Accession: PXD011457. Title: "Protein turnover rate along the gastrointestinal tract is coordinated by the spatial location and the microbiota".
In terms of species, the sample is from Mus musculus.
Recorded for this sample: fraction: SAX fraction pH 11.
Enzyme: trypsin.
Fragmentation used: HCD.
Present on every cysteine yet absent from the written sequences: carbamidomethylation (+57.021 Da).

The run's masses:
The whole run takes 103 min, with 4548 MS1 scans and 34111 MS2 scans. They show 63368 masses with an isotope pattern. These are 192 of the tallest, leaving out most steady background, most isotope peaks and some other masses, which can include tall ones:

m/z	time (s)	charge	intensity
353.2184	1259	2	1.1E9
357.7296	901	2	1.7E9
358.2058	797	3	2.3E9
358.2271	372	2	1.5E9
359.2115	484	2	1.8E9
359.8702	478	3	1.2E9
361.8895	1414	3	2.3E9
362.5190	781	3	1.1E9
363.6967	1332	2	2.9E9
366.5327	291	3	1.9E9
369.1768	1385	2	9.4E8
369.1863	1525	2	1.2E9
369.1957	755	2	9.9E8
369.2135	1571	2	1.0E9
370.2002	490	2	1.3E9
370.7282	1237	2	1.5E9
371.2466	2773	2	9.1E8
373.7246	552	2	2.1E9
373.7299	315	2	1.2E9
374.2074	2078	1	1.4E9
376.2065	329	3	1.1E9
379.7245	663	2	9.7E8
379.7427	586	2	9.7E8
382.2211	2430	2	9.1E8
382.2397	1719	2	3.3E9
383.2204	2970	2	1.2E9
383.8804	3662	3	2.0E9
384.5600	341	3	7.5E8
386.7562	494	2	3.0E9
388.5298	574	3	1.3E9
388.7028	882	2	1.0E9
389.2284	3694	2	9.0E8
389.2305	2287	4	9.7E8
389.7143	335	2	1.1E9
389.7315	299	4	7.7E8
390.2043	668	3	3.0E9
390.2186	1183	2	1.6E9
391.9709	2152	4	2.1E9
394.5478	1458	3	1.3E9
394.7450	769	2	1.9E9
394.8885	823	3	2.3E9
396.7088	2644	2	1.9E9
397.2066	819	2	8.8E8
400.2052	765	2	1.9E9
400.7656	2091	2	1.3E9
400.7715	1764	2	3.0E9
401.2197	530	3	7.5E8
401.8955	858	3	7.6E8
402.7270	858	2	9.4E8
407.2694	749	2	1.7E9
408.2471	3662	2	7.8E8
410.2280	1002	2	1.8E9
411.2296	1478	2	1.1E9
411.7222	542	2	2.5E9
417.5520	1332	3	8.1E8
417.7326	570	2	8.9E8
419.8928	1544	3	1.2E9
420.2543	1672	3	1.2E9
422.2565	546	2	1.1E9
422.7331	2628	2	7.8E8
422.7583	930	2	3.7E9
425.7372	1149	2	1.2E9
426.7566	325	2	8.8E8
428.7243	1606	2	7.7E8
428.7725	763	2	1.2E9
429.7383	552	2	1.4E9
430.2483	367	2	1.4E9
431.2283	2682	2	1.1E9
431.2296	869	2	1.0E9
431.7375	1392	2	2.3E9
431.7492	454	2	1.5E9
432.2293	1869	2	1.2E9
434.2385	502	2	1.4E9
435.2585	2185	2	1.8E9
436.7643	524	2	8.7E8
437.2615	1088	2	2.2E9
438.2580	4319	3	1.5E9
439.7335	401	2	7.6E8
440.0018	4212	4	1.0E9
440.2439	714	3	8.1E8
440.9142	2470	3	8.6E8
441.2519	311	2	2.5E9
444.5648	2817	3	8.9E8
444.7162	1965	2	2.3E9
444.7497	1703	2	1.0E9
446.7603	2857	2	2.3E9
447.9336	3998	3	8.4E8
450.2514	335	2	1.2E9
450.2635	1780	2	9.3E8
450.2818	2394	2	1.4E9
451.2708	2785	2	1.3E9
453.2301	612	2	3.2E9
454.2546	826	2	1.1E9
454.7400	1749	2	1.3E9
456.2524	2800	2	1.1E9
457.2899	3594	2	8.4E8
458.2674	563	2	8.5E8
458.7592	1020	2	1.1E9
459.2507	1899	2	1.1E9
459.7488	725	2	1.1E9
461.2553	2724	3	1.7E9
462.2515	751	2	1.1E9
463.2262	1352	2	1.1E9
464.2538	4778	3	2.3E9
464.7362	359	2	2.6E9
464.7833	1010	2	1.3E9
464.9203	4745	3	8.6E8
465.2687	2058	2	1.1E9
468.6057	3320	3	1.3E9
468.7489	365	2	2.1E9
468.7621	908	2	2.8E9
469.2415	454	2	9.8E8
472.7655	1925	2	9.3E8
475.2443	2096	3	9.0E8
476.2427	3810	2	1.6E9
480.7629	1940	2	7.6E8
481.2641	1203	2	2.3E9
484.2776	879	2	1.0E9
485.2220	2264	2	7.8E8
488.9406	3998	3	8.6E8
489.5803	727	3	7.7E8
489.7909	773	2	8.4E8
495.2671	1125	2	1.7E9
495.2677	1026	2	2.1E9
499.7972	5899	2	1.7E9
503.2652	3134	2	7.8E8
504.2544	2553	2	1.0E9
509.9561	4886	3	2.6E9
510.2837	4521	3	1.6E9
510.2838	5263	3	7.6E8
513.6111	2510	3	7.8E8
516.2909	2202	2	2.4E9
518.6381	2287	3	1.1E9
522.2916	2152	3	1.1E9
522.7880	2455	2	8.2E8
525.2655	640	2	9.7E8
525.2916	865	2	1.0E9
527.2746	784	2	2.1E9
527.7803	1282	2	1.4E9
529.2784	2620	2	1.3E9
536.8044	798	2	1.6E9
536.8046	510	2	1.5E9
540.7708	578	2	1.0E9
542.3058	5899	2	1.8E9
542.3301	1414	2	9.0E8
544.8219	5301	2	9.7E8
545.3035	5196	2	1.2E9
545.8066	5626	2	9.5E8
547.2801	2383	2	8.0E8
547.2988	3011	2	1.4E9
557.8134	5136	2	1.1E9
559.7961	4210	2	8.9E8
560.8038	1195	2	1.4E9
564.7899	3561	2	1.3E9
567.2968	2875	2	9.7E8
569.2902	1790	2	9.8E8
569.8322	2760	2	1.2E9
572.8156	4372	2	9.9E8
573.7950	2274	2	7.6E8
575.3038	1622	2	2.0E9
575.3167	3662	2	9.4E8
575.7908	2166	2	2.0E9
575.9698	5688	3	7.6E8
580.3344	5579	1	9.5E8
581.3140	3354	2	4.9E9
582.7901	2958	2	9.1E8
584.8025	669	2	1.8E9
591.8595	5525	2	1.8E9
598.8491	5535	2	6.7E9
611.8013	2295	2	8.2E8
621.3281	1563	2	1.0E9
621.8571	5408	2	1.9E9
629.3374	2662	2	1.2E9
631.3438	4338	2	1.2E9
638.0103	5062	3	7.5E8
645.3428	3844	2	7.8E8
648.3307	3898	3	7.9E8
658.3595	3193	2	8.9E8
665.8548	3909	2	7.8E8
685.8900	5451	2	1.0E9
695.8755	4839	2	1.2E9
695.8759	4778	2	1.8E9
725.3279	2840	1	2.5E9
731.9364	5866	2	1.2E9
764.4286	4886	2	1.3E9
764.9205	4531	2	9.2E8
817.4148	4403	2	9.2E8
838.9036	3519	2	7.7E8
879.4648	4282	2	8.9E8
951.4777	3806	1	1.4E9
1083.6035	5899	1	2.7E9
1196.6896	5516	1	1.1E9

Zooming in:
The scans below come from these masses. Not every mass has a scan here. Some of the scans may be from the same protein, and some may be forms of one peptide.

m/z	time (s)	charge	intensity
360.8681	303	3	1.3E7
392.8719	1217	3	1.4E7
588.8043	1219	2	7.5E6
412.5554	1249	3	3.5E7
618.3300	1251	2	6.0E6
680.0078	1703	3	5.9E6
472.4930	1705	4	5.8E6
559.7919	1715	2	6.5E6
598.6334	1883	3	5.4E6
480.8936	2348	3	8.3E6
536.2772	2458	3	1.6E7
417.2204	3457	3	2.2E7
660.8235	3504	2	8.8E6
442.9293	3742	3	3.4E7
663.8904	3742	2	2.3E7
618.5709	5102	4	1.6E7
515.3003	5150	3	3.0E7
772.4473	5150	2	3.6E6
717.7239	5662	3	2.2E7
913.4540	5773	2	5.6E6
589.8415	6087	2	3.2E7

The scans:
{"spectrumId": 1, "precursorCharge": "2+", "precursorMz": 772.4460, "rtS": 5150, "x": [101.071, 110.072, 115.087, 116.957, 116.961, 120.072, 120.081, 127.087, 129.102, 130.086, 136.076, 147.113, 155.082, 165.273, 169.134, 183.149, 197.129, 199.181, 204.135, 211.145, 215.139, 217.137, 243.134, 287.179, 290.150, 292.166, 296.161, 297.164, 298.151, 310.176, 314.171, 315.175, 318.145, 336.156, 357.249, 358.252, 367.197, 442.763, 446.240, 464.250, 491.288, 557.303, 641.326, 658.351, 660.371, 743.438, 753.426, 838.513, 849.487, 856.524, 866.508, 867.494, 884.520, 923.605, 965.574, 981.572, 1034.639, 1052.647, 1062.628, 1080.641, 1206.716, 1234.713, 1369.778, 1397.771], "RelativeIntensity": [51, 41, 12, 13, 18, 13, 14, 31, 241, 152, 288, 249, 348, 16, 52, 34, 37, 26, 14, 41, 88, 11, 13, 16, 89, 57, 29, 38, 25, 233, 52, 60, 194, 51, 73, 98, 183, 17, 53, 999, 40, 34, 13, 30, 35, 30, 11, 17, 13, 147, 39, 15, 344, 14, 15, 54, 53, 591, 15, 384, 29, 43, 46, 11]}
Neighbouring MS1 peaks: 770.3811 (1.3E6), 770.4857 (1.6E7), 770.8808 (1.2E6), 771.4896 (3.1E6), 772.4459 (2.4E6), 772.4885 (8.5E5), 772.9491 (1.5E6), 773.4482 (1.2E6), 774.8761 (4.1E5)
Matched peaks: 147.11 y1 +K, 310.18 y2 +Y, 367.20 y3 +G, 464.25 y4 +P, 660.37 y6 +PV, 243.13 b2 +EL, 557.30 b5 +TGR, 658.35 b6 +T, 884.52 b8 +LL, 442.76 b8^2, 981.57 b9 +P, 491.29 b9^2, 1080.64 b10 +V, 1234.71 b12 +PG, 1397.77 b13 +Y, 129.10 y1-H2O, 130.09 y1-NH3, 292.17 y2-H2O, 446.24 y4-H2O, 641.33 b6-NH3, 753.43 b7-H2O, 866.51 b8-H2O, 867.49 b8-NH3, 1062.63 b10-H2O, 215.14 a2, 856.52 a8, 1052.65 a10, 1206.72 a12, 1369.78 a13, 127.09 int(PG-CO), 155.08 int(PG), 169.13 int(PV-CO), 183.15 int(LP-CO), 197.13 int(PV), 211.15 int(LP), 315.18 int(TGR), 318.15 int(PGY), 136.08 imm. Y
Candidate: ELTGRTLLPVPGYK
Chance of being right: 0.99
Other possibilities: none in contention
From: Valine--tRNA ligase (Vars1, Q9Z1Q9)

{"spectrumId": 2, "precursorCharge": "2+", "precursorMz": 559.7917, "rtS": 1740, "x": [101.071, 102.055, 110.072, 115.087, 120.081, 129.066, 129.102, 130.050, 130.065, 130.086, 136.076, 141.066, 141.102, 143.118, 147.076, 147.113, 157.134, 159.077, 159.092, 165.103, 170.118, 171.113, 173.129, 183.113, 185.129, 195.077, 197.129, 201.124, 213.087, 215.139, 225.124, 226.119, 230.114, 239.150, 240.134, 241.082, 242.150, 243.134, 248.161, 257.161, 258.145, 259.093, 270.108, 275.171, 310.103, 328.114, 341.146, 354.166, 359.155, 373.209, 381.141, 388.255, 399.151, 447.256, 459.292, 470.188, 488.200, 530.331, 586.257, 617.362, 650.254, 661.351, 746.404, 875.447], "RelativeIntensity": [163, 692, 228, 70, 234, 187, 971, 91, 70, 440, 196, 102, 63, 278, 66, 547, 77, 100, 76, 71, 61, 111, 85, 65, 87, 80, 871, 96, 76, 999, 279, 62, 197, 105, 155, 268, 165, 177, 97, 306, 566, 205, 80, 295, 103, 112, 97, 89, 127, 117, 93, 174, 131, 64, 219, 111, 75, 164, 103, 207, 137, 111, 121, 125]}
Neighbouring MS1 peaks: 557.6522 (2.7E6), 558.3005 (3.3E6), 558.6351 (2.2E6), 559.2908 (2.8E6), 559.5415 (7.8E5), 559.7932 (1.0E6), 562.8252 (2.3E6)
Matched peaks: nothing assigned
Candidate: no confident match
A peptide near this m/z would explain some peaks: ELEESAAIQK/2 at m/z 559.29, with 147.11 y1, 243.13 b2, 275.17 y2, 388.26 y3, 459.29 y4, 530.33 y5, 617.36 y6, 746.40 y7, 875.45 y8

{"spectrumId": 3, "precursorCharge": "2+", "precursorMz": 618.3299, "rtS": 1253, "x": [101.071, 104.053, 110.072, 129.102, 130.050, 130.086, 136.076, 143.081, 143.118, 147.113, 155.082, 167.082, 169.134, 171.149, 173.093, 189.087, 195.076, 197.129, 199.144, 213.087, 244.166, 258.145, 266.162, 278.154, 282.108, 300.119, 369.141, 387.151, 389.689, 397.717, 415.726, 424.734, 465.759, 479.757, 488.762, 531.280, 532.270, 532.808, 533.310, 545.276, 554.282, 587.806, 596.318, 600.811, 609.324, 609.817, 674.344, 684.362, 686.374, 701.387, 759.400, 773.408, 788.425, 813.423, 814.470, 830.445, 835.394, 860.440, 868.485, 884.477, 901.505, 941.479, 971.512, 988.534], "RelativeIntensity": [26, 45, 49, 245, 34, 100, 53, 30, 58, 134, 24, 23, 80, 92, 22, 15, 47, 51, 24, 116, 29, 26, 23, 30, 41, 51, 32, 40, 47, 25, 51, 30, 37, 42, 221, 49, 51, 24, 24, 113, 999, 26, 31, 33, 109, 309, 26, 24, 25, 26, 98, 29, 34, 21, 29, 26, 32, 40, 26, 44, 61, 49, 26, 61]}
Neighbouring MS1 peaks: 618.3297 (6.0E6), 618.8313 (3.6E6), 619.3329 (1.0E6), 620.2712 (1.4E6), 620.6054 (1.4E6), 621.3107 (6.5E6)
Matched peaks: 147.11 y1 +K, 278.15 y2 +M, 130.05 b1 +(+42.01)-S, 674.34 b6, 830.45 b7 +R, 415.73 b7^2, 479.76 b8^2 +Q, 545.28 b9^2 +M, 129.10 y1-H2O, 130.09 y1-NH3, 701.39 y5-NH3, 814.47 y6-NH3, 901.51 y7-NH3, 988.53 y8-NH3, 213.09 b2-H2O, 300.12 b3-H2O, 387.15 b4-H2O, 813.42 b7-NH3, 941.48 b8-NH3, 609.32 prec-H2O^2, 609.82 prec-NH3^2, 101.07 imm. Q, 104.05 imm. M
Candidate: (+42.01)-STSSLRRQMK
Chance of being right: 0.99
Other possibilities: none in contention
From: Epsin-1 (Epn1, Q80VP1)

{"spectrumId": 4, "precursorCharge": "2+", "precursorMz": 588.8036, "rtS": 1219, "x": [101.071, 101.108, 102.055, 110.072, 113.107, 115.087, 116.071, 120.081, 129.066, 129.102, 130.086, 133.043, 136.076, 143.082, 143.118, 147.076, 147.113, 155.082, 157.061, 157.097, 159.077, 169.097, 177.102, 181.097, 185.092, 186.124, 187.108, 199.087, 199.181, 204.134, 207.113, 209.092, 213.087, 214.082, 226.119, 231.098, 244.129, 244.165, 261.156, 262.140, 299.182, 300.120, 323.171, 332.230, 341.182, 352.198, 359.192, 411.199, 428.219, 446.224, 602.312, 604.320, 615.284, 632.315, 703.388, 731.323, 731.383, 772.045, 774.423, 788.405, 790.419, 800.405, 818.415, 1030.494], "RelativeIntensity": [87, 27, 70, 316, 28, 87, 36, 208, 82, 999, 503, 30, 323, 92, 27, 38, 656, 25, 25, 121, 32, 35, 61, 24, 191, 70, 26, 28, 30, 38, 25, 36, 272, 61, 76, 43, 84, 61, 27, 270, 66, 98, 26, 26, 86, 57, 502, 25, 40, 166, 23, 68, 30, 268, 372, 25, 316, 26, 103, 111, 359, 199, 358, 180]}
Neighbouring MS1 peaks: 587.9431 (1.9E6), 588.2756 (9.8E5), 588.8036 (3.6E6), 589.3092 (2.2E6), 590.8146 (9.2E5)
Matched peaks: 147.11 y1 +K, 262.14 y2 +D, 359.19 y3 +P, 446.22 y4 +S, 602.31 y6 +GV, 143.08 b2 +AA, 299.18 b3 +R, 632.32 b6 +EFG, 731.38 b7 +V, 818.42 b8 +S, 1030.49 b10 +PD, 129.10 y1-H2O, 130.09 y1-NH3, 244.13 y2-H2O, 341.18 y3-H2O, 411.20 b4-NH3, 615.28 b6-NH3, 800.41 b8-H2O, 115.09 a2, 604.32 a6, 703.39 a7, 790.42 a8, 157.10 int(GV), 169.10 int(VS-H2O), 185.09 int(SP), 187.11 int(VS), 213.09 int(PD), 300.12 int(SPD), 101.11 imm. K, 102.06 imm. E, 120.08 imm. F
Candidate: AAREFGVSPDK
Chance of being right: 0.99
Other possibilities: none in contention
From: Valine--tRNA ligase (Vars1, Q9Z1Q9)

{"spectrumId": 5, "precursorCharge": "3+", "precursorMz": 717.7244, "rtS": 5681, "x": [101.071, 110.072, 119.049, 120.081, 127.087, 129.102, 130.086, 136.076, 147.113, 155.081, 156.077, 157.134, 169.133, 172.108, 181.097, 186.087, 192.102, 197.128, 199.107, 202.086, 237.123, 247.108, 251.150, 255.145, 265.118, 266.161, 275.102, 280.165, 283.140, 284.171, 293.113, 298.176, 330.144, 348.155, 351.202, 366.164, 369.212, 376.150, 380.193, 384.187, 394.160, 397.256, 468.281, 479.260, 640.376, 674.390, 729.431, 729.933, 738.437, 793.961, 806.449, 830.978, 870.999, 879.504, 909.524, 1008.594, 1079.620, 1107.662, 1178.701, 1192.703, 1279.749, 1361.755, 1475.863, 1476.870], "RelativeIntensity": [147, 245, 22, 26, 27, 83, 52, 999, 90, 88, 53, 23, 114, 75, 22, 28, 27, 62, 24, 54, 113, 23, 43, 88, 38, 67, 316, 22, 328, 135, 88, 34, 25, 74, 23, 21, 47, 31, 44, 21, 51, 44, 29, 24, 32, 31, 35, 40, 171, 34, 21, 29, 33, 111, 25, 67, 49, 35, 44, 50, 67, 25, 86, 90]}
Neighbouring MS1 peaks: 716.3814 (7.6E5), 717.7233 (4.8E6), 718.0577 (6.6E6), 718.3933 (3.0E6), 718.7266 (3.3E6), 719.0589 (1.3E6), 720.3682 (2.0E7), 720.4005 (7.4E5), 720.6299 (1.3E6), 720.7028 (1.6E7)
Matched peaks: 147.11 y1 +K, 284.17 y2 +H, 397.26 y3 +I, 909.52 y7, 1008.59 y8 +V, 1107.66 y9 +V, 1178.70 y10 +A, 1279.75 y11 +T, 640.38 y11^2, 1475.86 y13 +PV, 738.44 y13^2, 830.98 y15^2 +GQ, 879.50 y16^2 +P, 293.11 b2 +(+42.01)-SY, 394.16 b3 +T, 129.10 y1-H2O, 130.09 y1-NH3, 266.16 y2-H2O, 729.43 y13-H2O^2, 275.10 b2-H2O, 376.15 b3-H2O, 265.12 a2, 366.16 a3, 127.09 int(PG-CO), 155.08 int(PG), 169.13 int(PV-CO), 181.10 int(TP-H2O), 186.09 int(GQ), 197.13 int(PV), 199.11 int(TP), 251.15 int(IH), 280.17 int(PVT-H2O), 283.14 int(PGQ), 298.18 int(PVT), 369.21 int(PVTA), 380.19 int(EIH), 384.19 int(TPGQ), 468.28 int(PVTAV), 479.26 int(VEIH), 101.07 imm. Q, 110.07 imm. H, 136.08 imm. Y, 729.93 y13-H2O^2 iso1, 1476.87 y13 iso1
Candidate: (+42.01)-SYTPGQPVTAVVQRVEIHK
Chance of being right: 0.99
Other possibilities: none in contention
From: Tax1-binding protein 3 (Tax1bp3, Q9DBG9)

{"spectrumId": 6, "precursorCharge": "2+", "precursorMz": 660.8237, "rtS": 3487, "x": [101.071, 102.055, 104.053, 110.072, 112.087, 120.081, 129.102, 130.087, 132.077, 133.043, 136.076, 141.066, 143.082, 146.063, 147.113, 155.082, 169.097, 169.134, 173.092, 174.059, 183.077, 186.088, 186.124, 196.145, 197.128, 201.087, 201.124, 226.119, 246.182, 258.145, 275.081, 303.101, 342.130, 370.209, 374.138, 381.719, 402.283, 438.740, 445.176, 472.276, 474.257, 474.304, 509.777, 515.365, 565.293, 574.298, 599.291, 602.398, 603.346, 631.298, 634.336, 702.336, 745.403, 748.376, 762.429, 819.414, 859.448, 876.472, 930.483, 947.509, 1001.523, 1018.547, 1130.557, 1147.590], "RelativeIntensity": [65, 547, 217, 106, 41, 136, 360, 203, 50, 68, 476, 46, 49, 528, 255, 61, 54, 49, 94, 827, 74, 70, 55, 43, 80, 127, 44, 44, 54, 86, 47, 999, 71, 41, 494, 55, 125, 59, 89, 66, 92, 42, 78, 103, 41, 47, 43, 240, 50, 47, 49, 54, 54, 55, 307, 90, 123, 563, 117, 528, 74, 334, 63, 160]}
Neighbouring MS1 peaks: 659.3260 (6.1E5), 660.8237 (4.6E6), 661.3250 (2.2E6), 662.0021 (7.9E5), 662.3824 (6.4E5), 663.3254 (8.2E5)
Matched peaks: 147.11 y1 +K, 246.18 y2 +V, 402.28 y3 +R, 515.37 y4 +L, 602.40 y5 +S, 762.43 y6 +C, 381.72 y6^2, 876.47 y7 +N, 438.74 y7^2, 947.51 y8 +A, 474.26 y8^2, 1018.55 y9 +A, 509.78 y9^2, 1147.59 y10 +E, 574.30 y10^2, 174.06 b1 +(+42.01)-M, 303.10 b2 +E, 374.14 b3 +A, 445.18 b4 +A, 129.10 y1-H2O, 130.09 y1-NH3, 745.40 y6-NH3, 859.45 y7-NH3, 930.48 y8-NH3, 1001.52 y9-NH3, 1130.56 y10-NH3, 565.29 y10-H2O^2, 146.06 a1, 143.08 int(AA), 173.09 int(EA-CO), 183.08 int(EA-H2O), 186.09 int(AN), 201.09 int(EA), 201.12 int(SL), 275.08 int(NC), 102.06 imm. E, 104.05 imm. M, 112.09 imm. R-NH3, 133.04 imm. C(cam)
Candidate: (+42.01)-MEAANCSLRVK
Chance of being right: 0.99
Other possibilities: none in contention
From: NudC domain-containing protein 1 (Nudcd1, Q6PIP5)

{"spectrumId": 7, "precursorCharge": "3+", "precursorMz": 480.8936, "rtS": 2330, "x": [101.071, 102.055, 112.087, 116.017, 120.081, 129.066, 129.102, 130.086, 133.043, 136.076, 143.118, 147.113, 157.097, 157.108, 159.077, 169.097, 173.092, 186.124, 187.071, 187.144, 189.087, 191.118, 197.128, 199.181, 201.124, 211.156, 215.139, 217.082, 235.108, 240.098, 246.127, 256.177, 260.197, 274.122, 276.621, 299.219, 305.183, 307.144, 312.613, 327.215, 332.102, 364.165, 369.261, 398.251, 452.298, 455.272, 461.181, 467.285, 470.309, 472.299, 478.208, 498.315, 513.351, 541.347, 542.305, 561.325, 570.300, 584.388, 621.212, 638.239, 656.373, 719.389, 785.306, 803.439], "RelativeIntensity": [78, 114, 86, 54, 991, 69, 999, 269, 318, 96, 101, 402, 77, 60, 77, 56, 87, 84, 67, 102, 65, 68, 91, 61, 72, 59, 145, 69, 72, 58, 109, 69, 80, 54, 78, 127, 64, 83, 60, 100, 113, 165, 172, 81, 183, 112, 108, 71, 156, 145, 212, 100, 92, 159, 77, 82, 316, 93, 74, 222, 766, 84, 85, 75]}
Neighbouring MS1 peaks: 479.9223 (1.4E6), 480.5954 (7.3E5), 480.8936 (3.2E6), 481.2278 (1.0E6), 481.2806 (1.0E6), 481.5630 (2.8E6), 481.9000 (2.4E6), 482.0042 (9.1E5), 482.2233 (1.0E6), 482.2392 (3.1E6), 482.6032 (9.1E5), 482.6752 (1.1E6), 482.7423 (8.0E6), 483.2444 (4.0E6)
Matched peaks: 147.11 y1 +K, 307.14 y2 +C, 364.17 y3 +G, 478.21 y4 +N, 638.24 y5 +C, 785.31 y6 +F, 256.18 b2 +RV, 369.26 b3 +L, 470.31 b4 +T, 541.35 b5 +A, 656.37 b6 +D, 803.44 b7 +F, 129.10 y1-H2O, 130.09 y1-NH3, 461.18 y4-NH3, 621.21 y5-NH3, 120.08 b2-NH3^2, 452.30 b4-H2O, 513.35 a5, 159.08 int(AD-CO), 173.09 int(TA), 187.07 int(AD), 187.14 int(LT-CO), 197.13 int(LT-H2O), 215.14 int(LT), 332.10 int(CNG), 112.09 imm. R-NH3, 133.04 imm. C(cam)
Candidate: RVLTADFCNGCK
Chance of being right: 0.99
Other possibilities: none in contention
From: Uncharacterized aarF domain-containing protein kinase 5 (Adck5, Q80V03)

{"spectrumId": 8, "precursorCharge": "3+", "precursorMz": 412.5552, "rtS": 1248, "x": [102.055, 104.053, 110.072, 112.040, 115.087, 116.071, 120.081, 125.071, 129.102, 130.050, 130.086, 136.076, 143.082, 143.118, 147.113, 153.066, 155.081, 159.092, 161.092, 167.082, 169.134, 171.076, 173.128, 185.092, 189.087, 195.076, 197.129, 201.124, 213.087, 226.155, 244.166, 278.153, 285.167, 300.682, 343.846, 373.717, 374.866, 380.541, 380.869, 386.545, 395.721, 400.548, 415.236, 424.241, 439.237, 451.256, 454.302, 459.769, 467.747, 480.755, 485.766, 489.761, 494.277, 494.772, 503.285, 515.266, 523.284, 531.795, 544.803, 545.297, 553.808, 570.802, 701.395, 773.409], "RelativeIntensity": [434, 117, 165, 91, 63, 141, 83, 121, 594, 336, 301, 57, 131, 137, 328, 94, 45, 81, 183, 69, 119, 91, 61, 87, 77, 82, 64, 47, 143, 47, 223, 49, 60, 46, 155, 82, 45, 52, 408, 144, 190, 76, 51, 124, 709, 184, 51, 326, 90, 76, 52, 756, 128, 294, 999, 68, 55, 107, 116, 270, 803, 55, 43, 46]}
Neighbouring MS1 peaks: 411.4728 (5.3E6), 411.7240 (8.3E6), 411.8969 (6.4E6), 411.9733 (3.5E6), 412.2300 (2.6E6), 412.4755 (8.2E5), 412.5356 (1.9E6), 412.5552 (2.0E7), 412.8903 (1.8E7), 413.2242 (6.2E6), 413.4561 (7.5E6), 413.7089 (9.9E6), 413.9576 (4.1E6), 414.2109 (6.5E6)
Same neutral mass as scan 3, at another charge and at about the same time. Shared peaks include scan 3's b1, y1 and y2.
Matched peaks: 147.11 y1 +K, 278.15 y2 +M, 459.77 y7^2, 503.29 y8^2 +S, 553.81 y9^2 +T, 130.05 b1 +(+42.01)-S, 129.10 y1-H2O, 130.09 y1-NH3, 451.26 y7-NH3^2, 494.28 y8-H2O^2, 494.77 y8-NH3^2, 544.80 y9-H2O^2, 213.09 b2-H2O, 102.06 a1, 161.09 int(TS-CO), 171.08 int(TS-H2O), 173.13 int(SL-CO), 189.09 int(TS), 201.12 int(SL), 285.17 int(RQ), 104.05 imm. M
Candidate: (+42.01)-STSSLRRQMK
Chance of being right: 0.98
Other possibilities: none in contention
From: Epsin-1 (Epn1, Q80VP1)

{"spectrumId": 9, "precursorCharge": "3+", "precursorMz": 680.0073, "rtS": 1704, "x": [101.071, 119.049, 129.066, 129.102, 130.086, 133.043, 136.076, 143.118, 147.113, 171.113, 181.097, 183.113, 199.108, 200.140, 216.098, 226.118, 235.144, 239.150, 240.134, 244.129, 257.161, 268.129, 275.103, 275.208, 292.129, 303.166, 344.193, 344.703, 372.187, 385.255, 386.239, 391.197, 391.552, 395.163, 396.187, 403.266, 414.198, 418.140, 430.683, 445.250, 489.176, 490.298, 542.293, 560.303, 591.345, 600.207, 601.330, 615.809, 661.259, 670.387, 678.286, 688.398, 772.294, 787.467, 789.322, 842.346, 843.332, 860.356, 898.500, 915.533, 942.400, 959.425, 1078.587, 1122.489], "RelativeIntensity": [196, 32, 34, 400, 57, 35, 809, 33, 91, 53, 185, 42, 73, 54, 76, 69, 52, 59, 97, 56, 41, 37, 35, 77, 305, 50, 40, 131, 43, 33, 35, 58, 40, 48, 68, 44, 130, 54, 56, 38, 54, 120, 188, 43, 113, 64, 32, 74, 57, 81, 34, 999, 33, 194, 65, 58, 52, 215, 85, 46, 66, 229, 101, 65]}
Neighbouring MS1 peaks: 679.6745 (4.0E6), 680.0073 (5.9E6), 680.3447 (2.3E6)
Matched peaks: 147.11 y1 +K, 275.21 y2 +K, 403.27 y3 +Q, 490.30 y4 +S, 591.35 y5 +T, 688.40 y6 +P, 344.70 y6^2, 787.47 y7 +V, 915.53 y8 +Q, 1078.59 y9 +Y, 244.13 b2 +DK, 372.19 b3 +Q, 661.26 b5 +CE, 789.32 b6 +Q, 395.16 b6^2, 860.36 b7 +A, 430.68 b7^2, 959.43 b8 +V, 1122.49 b9 +Y, 129.10 y1-H2O, 130.09 y1-NH3, 385.26 y3-H2O, 386.24 y3-NH3, 670.39 y6-H2O, 898.50 y8-NH3, 226.12 b2-H2O, 772.29 b6-NH3, 842.35 b7-H2O, 843.33 b7-NH3, 942.40 b8-NH3, 344.19 a3, 143.12 int(AV-CO), 171.11 int(AV), 181.10 int(PT-H2O), 199.11 int(PT), 216.10 int(SQ), 257.16 int(KQ), 292.13 int(YQ), 391.20 int(VYQ), 414.20 int(PTSQ), 418.14 int(QCE), 489.18 int(CEQA), 542.29 int(PTSQK), 101.07 imm. Q, 133.04 imm. C(cam), 136.08 imm. Y
Candidate: DKQCEQAVYQVPTSQKK selected as M+1
Chance of being right: 0.99
Other possibilities: none in contention
From: Isoform DAB553 of Disabled homolog 1 (Dab1, P97318-8) (or a close relative)

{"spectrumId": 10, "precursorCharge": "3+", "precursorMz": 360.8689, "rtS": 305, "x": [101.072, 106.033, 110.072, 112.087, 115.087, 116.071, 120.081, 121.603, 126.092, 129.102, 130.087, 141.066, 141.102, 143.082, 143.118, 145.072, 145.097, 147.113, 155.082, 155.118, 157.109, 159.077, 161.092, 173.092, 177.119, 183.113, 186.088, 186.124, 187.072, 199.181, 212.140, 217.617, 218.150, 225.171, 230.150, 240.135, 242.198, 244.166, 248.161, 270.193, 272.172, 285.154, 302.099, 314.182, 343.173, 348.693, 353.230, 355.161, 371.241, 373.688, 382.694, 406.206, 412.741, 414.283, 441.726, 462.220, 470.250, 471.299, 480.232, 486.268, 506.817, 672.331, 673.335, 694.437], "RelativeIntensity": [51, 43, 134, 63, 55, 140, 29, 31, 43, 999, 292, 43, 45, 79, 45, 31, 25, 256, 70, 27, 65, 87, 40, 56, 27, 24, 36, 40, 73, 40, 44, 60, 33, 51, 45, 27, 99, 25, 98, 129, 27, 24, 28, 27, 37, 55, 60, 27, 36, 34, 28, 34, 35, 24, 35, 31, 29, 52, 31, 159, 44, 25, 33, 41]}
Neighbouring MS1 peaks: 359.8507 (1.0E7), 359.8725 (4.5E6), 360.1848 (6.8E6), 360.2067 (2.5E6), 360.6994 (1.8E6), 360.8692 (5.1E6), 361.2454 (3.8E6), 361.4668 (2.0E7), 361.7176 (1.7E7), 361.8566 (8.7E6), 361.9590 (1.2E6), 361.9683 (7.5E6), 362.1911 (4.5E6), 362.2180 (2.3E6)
Matched peaks: 147.11 y1 +K, 218.15 y2 +A, 187.07 b2 +EG, 343.17 b3 +R, 480.23 b4 +H, 382.69 b7^2 +VGQ, 129.10 y1-H2O, 130.09 y1-NH3, 462.22 b4-H2O, 373.69 b7-H2O^2, 159.08 a2, 285.15 int(VGQ), 101.07 imm. Q, 110.07 imm. H, 112.09 imm. R-NH3
Candidate: EGRHVGQVAK
Chance of being right: 0.99
Other possibilities: none in contention
From: NudC domain-containing protein 1 (Nudcd1, Q6PIP5)

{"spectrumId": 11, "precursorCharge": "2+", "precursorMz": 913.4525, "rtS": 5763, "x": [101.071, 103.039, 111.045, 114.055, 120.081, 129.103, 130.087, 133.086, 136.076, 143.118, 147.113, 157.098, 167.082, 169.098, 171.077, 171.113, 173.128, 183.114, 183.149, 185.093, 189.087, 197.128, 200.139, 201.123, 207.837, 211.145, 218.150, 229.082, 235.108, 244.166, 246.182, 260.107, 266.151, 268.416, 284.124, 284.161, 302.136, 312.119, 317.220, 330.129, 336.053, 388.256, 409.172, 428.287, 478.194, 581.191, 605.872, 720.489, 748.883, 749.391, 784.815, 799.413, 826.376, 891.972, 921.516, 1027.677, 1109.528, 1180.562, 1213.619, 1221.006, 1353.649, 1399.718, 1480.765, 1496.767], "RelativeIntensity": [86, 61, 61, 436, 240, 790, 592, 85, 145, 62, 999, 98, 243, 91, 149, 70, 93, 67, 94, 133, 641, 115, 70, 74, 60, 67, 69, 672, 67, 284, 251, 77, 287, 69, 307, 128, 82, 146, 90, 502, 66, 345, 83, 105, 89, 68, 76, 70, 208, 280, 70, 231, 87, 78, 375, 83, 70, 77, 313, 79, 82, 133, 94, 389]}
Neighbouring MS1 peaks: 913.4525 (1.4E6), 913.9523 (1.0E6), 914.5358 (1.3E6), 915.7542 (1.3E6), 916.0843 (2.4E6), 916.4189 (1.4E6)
Matched peaks: 147.11 y1 +K, 246.18 y2 +V, 317.22 y3 +A, 388.26 y4 +A, 921.52 y8, 1213.62 y10 +YE, 1399.72 y12 +SV, 1496.77 y13 +P, 748.88 y13^2, 799.41 y14^2 +T, 114.06 b1 +(+42.01)-A, 229.08 b2 +D, 330.13 b3 +T, 129.10 y1-H2O, 130.09 y1-NH3, 312.12 b3-H2O, 409.17 b4-H2O, 302.14 a3, 143.12 int(AV-CO), 157.10 int(PS-CO), 167.08 int(PS-H2O), 171.11 int(AV), 185.09 int(PS), 266.15 int(PSV-H2O), 284.16 int(PSV), 120.08 imm. F, 136.08 imm. Y, 749.39 y13^2 iso1
Candidate: (+42.01)-ADTPSVYETRFEAAVK
Chance of being right: 0.99
Other possibilities: none in contention
From: Acyl-CoA-binding domain-containing protein 5 (Acbd5, Q5XG73)

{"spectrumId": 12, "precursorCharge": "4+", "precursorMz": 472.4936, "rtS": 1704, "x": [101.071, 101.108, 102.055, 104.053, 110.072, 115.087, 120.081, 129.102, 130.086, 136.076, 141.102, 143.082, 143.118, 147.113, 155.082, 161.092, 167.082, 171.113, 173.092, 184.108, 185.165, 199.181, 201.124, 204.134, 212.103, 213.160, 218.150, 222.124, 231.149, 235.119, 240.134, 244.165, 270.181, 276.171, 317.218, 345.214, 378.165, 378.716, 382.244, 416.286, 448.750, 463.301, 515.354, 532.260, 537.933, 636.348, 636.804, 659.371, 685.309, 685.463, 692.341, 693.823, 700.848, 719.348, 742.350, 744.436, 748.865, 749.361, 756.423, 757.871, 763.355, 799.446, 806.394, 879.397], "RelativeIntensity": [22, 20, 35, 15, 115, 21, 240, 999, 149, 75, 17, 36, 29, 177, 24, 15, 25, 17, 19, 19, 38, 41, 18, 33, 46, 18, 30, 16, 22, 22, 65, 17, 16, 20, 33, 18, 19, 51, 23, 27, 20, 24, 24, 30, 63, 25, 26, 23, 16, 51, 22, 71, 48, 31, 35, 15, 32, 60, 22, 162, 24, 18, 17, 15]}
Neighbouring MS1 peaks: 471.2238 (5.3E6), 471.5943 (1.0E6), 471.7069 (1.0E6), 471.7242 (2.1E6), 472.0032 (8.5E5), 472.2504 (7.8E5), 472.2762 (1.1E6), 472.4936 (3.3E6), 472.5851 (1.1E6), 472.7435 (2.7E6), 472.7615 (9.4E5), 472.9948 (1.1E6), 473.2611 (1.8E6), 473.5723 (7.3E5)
Matched peaks: 147.11 y1 +K, 636.35 y5, 700.85 y11^2, 757.87 y12^2 +N, 806.39 y13^2 +P, 537.93 y13^3, 276.17 b2 +FK, 129.10 y1-H2O, 130.09 y1-NH3, 692.34 y11-NH3^2, 748.87 y12-H2O^2, 749.36 y12-NH3^2, 101.07 imm. Q, 101.11 imm. K, 102.06 imm. E, 120.08 imm. F, 136.08 imm. Y
Candidate: FKPNQTRTYDREGFK
Chance of being right: 0.90
Other possibilities: none in contention
From: Diphosphoinositol polyphosphate phosphohydrolase 2 (Nudt4, Q8R2U6)

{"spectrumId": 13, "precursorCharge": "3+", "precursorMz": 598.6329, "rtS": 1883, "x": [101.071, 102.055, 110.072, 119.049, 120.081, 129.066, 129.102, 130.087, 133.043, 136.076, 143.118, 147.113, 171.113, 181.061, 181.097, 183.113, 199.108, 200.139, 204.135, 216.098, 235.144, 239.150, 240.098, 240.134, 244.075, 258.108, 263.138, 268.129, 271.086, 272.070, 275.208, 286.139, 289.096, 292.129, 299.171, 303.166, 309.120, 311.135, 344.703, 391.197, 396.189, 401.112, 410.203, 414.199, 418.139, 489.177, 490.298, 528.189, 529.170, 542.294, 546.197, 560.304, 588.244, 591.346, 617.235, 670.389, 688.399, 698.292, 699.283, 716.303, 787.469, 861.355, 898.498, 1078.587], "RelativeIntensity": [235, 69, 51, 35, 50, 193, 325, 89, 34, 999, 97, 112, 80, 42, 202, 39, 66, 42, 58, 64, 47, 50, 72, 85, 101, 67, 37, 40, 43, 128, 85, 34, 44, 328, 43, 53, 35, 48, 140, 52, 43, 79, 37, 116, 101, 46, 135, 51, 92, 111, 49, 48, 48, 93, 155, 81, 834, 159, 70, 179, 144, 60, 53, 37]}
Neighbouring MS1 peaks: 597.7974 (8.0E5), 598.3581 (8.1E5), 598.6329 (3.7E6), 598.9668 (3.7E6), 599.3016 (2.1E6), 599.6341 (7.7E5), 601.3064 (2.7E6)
Matched peaks: 147.11 y1 +K, 275.21 y2 +K, 490.30 y4 +SQ, 591.35 y5 +T, 688.40 y6 +P, 344.70 y6^2, 787.47 y7 +V, 1078.59 y9 +YQ, 289.10 b2 +QC, 418.14 b3 +E, 546.20 b4 +Q, 617.24 b5 +A, 716.30 b6 +V, 129.10 y1-H2O, 130.09 y1-NH3, 670.39 y6-H2O, 898.50 y8-NH3, 271.09 b2-H2O, 272.07 b2-NH3, 401.11 b3-NH3, 528.19 b4-H2O, 529.17 b4-NH3, 698.29 b6-H2O, 699.28 b6-NH3, 861.36 b7-H2O, 101.07 a1, 143.12 int(AV-CO), 171.11 int(AV), 181.10 int(PT-H2O), 199.11 int(PT), 216.10 int(SQ), 235.14 int(VY-CO), 240.10 int(EQ-H2O), 258.11 int(EQ), 263.14 int(VY), 268.13 int(PTS-H2O), 286.14 int(PTS), 292.13 int(YQ), 299.17 int(QAV), 391.20 int(VYQ), 414.20 int(PTSQ), 489.18 int(CEQA), 542.29 int(PTSQK), 102.06 imm. E, 133.04 imm. C(cam), 136.08 imm. Y
Candidate: QCEQAVYQVPTSQKK
Chance of being right: 0.99
Other possibilities: none in contention
From: Isoform DAB553 of Disabled homolog 1 (Dab1, P97318-8) (or a close relative)

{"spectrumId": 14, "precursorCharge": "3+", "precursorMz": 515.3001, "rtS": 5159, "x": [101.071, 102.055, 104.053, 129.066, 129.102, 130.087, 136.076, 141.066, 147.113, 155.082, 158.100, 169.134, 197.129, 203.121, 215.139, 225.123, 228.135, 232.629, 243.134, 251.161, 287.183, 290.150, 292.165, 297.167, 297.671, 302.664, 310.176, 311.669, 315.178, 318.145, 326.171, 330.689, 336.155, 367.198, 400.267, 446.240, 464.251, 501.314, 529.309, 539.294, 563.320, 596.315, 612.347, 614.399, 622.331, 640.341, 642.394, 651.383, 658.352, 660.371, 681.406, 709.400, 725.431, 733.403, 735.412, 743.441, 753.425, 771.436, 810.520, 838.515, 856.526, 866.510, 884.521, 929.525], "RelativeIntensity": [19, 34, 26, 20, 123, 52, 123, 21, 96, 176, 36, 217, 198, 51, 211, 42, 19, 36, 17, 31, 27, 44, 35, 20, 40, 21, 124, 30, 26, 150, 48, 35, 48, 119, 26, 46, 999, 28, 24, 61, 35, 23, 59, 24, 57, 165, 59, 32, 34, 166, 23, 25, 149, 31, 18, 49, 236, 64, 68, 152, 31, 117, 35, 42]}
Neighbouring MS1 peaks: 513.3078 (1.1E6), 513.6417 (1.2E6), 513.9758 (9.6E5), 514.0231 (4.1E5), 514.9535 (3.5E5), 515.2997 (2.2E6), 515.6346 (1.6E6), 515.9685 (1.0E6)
Same neutral mass as scan 1, in a different charge state and at about the same time. Recurring here: that scan's b2, b6, b8, y1, y2, y3, y4 and y6.
Matched peaks: 147.11 y1 +K, 310.18 y2 +Y, 367.20 y3 +G, 464.25 y4 +P, 232.63 y4^2, 563.32 y5 +V, 660.37 y6 +P, 330.69 y6^2, 651.38 y12^2, 243.13 b2 +EL, 658.35 b6, 771.44 b7 +L, 884.52 b8 +L, 129.10 y1-H2O, 130.09 y1-NH3, 292.17 y2-H2O, 446.24 y4-H2O, 225.12 b2-H2O, 326.17 b3-H2O, 539.29 b5-H2O, 640.34 b6-H2O, 753.43 b7-H2O, 866.51 b8-H2O, 102.06 a1, 215.14 a2, 743.44 a7, 856.53 a8, 155.08 int(PG), 169.13 int(PV-CO), 197.13 int(PV), 297.17 int(TGR-H2O), 315.18 int(TGR), 318.15 int(PGY), 136.08 imm. Y
Candidate: ELTGRTLLPVPGYK
Chance of being right: 0.99
Other possibilities: none in contention
From: Valine--tRNA ligase (Vars1, Q9Z1Q9)

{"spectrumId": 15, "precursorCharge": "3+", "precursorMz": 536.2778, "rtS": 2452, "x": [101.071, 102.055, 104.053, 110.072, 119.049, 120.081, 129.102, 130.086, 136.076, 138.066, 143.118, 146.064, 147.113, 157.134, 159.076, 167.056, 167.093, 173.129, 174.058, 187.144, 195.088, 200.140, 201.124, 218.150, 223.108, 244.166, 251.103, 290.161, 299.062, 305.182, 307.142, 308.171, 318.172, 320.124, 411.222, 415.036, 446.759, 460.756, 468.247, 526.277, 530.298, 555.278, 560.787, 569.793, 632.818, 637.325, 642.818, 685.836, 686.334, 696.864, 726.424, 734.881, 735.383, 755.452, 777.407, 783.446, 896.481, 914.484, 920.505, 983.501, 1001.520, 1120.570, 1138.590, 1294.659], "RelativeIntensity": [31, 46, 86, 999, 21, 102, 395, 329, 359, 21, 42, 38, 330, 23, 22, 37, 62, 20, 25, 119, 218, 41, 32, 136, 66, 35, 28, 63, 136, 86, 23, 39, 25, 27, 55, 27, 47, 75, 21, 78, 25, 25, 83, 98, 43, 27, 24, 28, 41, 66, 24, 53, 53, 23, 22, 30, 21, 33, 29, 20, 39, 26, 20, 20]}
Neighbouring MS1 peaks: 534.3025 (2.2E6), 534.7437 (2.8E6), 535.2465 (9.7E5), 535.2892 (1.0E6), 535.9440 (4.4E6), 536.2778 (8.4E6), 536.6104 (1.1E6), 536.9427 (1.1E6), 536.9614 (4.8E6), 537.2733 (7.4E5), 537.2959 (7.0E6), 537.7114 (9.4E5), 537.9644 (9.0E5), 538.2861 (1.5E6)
Matched peaks: 147.11 y1 +K, 218.15 y2 +A, 305.18 y3 +S, 468.25 y4 +Y, 555.28 y5 +S, 734.88 y14^2, 195.09 b2 +HG, 308.17 b3 +L, 318.17 b6^2 +GNR, 411.22 b8^2 +VS, 920.51 b9 +V, 460.76 b9^2, 526.28 b10^2 +M, 569.79 b11^2 +S, 129.10 y1-H2O, 130.09 y1-NH3, 200.14 y2-H2O, 201.12 y2-NH3, 290.16 b3-H2O, 1120.57 b11-H2O, 560.79 b11-H2O^2, 685.84 b13-H2O^2, 686.33 b13-NH3^2, 167.09 a2, 159.08 int(SA), 223.11 int(SY-CO), 251.10 int(SY), 104.05 imm. M, 110.07 imm. H, 136.08 imm. Y, 735.38 y14^2 iso1
Candidate: HGLGNRVSVMSYSAK selected as M+1
Chance of being right: 0.99
Other possibilities: none in contention
From: Delta-aminolevulinic acid dehydratase (Alad, P10518)

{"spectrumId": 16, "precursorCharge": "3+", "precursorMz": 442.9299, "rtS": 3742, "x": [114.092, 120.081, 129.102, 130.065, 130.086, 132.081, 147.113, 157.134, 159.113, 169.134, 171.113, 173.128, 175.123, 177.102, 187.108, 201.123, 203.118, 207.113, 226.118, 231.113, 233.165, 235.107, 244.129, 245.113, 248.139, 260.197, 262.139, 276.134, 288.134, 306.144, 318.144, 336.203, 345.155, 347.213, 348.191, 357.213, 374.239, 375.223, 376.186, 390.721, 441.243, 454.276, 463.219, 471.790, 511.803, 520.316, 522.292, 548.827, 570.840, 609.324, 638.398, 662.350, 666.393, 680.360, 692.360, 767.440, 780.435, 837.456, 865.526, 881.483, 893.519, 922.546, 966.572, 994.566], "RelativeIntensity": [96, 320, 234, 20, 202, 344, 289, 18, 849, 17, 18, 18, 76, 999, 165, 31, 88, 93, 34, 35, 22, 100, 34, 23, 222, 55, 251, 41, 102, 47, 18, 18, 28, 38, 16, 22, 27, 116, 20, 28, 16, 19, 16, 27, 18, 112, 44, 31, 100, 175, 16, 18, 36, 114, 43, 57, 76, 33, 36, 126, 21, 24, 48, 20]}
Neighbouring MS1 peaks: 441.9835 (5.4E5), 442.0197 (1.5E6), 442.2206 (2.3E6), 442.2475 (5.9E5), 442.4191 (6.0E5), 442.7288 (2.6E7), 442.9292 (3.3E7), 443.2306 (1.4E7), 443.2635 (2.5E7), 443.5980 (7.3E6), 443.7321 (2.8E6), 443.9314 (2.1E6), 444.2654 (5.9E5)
Matched peaks: 147.11 y1 +K, 260.20 y2 +L, 374.24 y3 +N, 471.79 y8^2, 520.32 y9^2 +P, 347.21 y9^3, 570.84 y10^2 +T, 187.11 b2 +SV, 129.10 y1-H2O, 130.09 y1-NH3, 357.21 y3-NH3, 511.80 y9-NH3^2, 159.11 a2, 454.28 int(TPVR), 666.39 int(PVRIAE)
Candidate: SVTPVRIAENLK
Chance of being right: 0.99
Other possibilities: none in contention
From: Aldo-keto reductase family 1 member B1 (Akr1b1, P45376)

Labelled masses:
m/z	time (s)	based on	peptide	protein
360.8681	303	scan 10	EGRHVGQVAK	Nudcd1
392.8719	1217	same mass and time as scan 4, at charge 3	AAREFGVSPDK	Vars1
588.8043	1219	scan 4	AAREFGVSPDK	Vars1
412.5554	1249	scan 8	(+42.01)-STSSLRRQMK	Epn1
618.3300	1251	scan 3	(+42.01)-STSSLRRQMK	Epn1
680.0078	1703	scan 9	DKQCEQAVYQVPTSQKK selected as M+1	Dab1 (or a close relative)
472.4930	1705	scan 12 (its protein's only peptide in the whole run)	FKPNQTRTYDREGFK	Nudt4 (rests on one peptide)
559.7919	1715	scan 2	no label	-
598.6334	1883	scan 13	QCEQAVYQVPTSQKK	Dab1 (or a close relative)
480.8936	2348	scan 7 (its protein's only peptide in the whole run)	RVLTADFCNGCK	Adck5 (rests on one peptide)
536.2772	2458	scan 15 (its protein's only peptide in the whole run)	HGLGNRVSVMSYSAK selected as M+1	Alad (rests on one peptide)
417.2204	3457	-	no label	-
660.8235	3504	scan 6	(+42.01)-MEAANCSLRVK	Nudcd1
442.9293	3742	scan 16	SVTPVRIAENLK	Akr1b1
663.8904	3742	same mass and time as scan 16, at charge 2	SVTPVRIAENLK	Akr1b1
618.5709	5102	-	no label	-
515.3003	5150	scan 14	ELTGRTLLPVPGYK	Vars1
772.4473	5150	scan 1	ELTGRTLLPVPGYK	Vars1
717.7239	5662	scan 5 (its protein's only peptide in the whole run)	(+42.01)-SYTPGQPVTAVVQRVEIHK	Tax1bp3 (rests on one peptide)
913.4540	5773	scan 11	(+42.01)-ADTPSVYETRFEAAVK	Acbd5
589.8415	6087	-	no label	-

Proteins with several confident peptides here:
- Scans 1, 4 and 14: 2 peptides of Valine--tRNA ligase (Vars1, Q9Z1Q9). These scans cover residues 493-506 and 766-776 of its 1263 residues.
- Scans 6 and 10: 2 peptides of NudC domain-containing protein 1 (Nudcd1, Q6PIP5). These scans cover residues 1-11 and 534-543 of its 582 residues.
- Scans 9 and 13: 2 peptides of Isoform DAB553 of Disabled homolog 1 (Dab1, P97318-8). These scans cover residues 177-193 of its 553 residues. Each could also come from a close relative.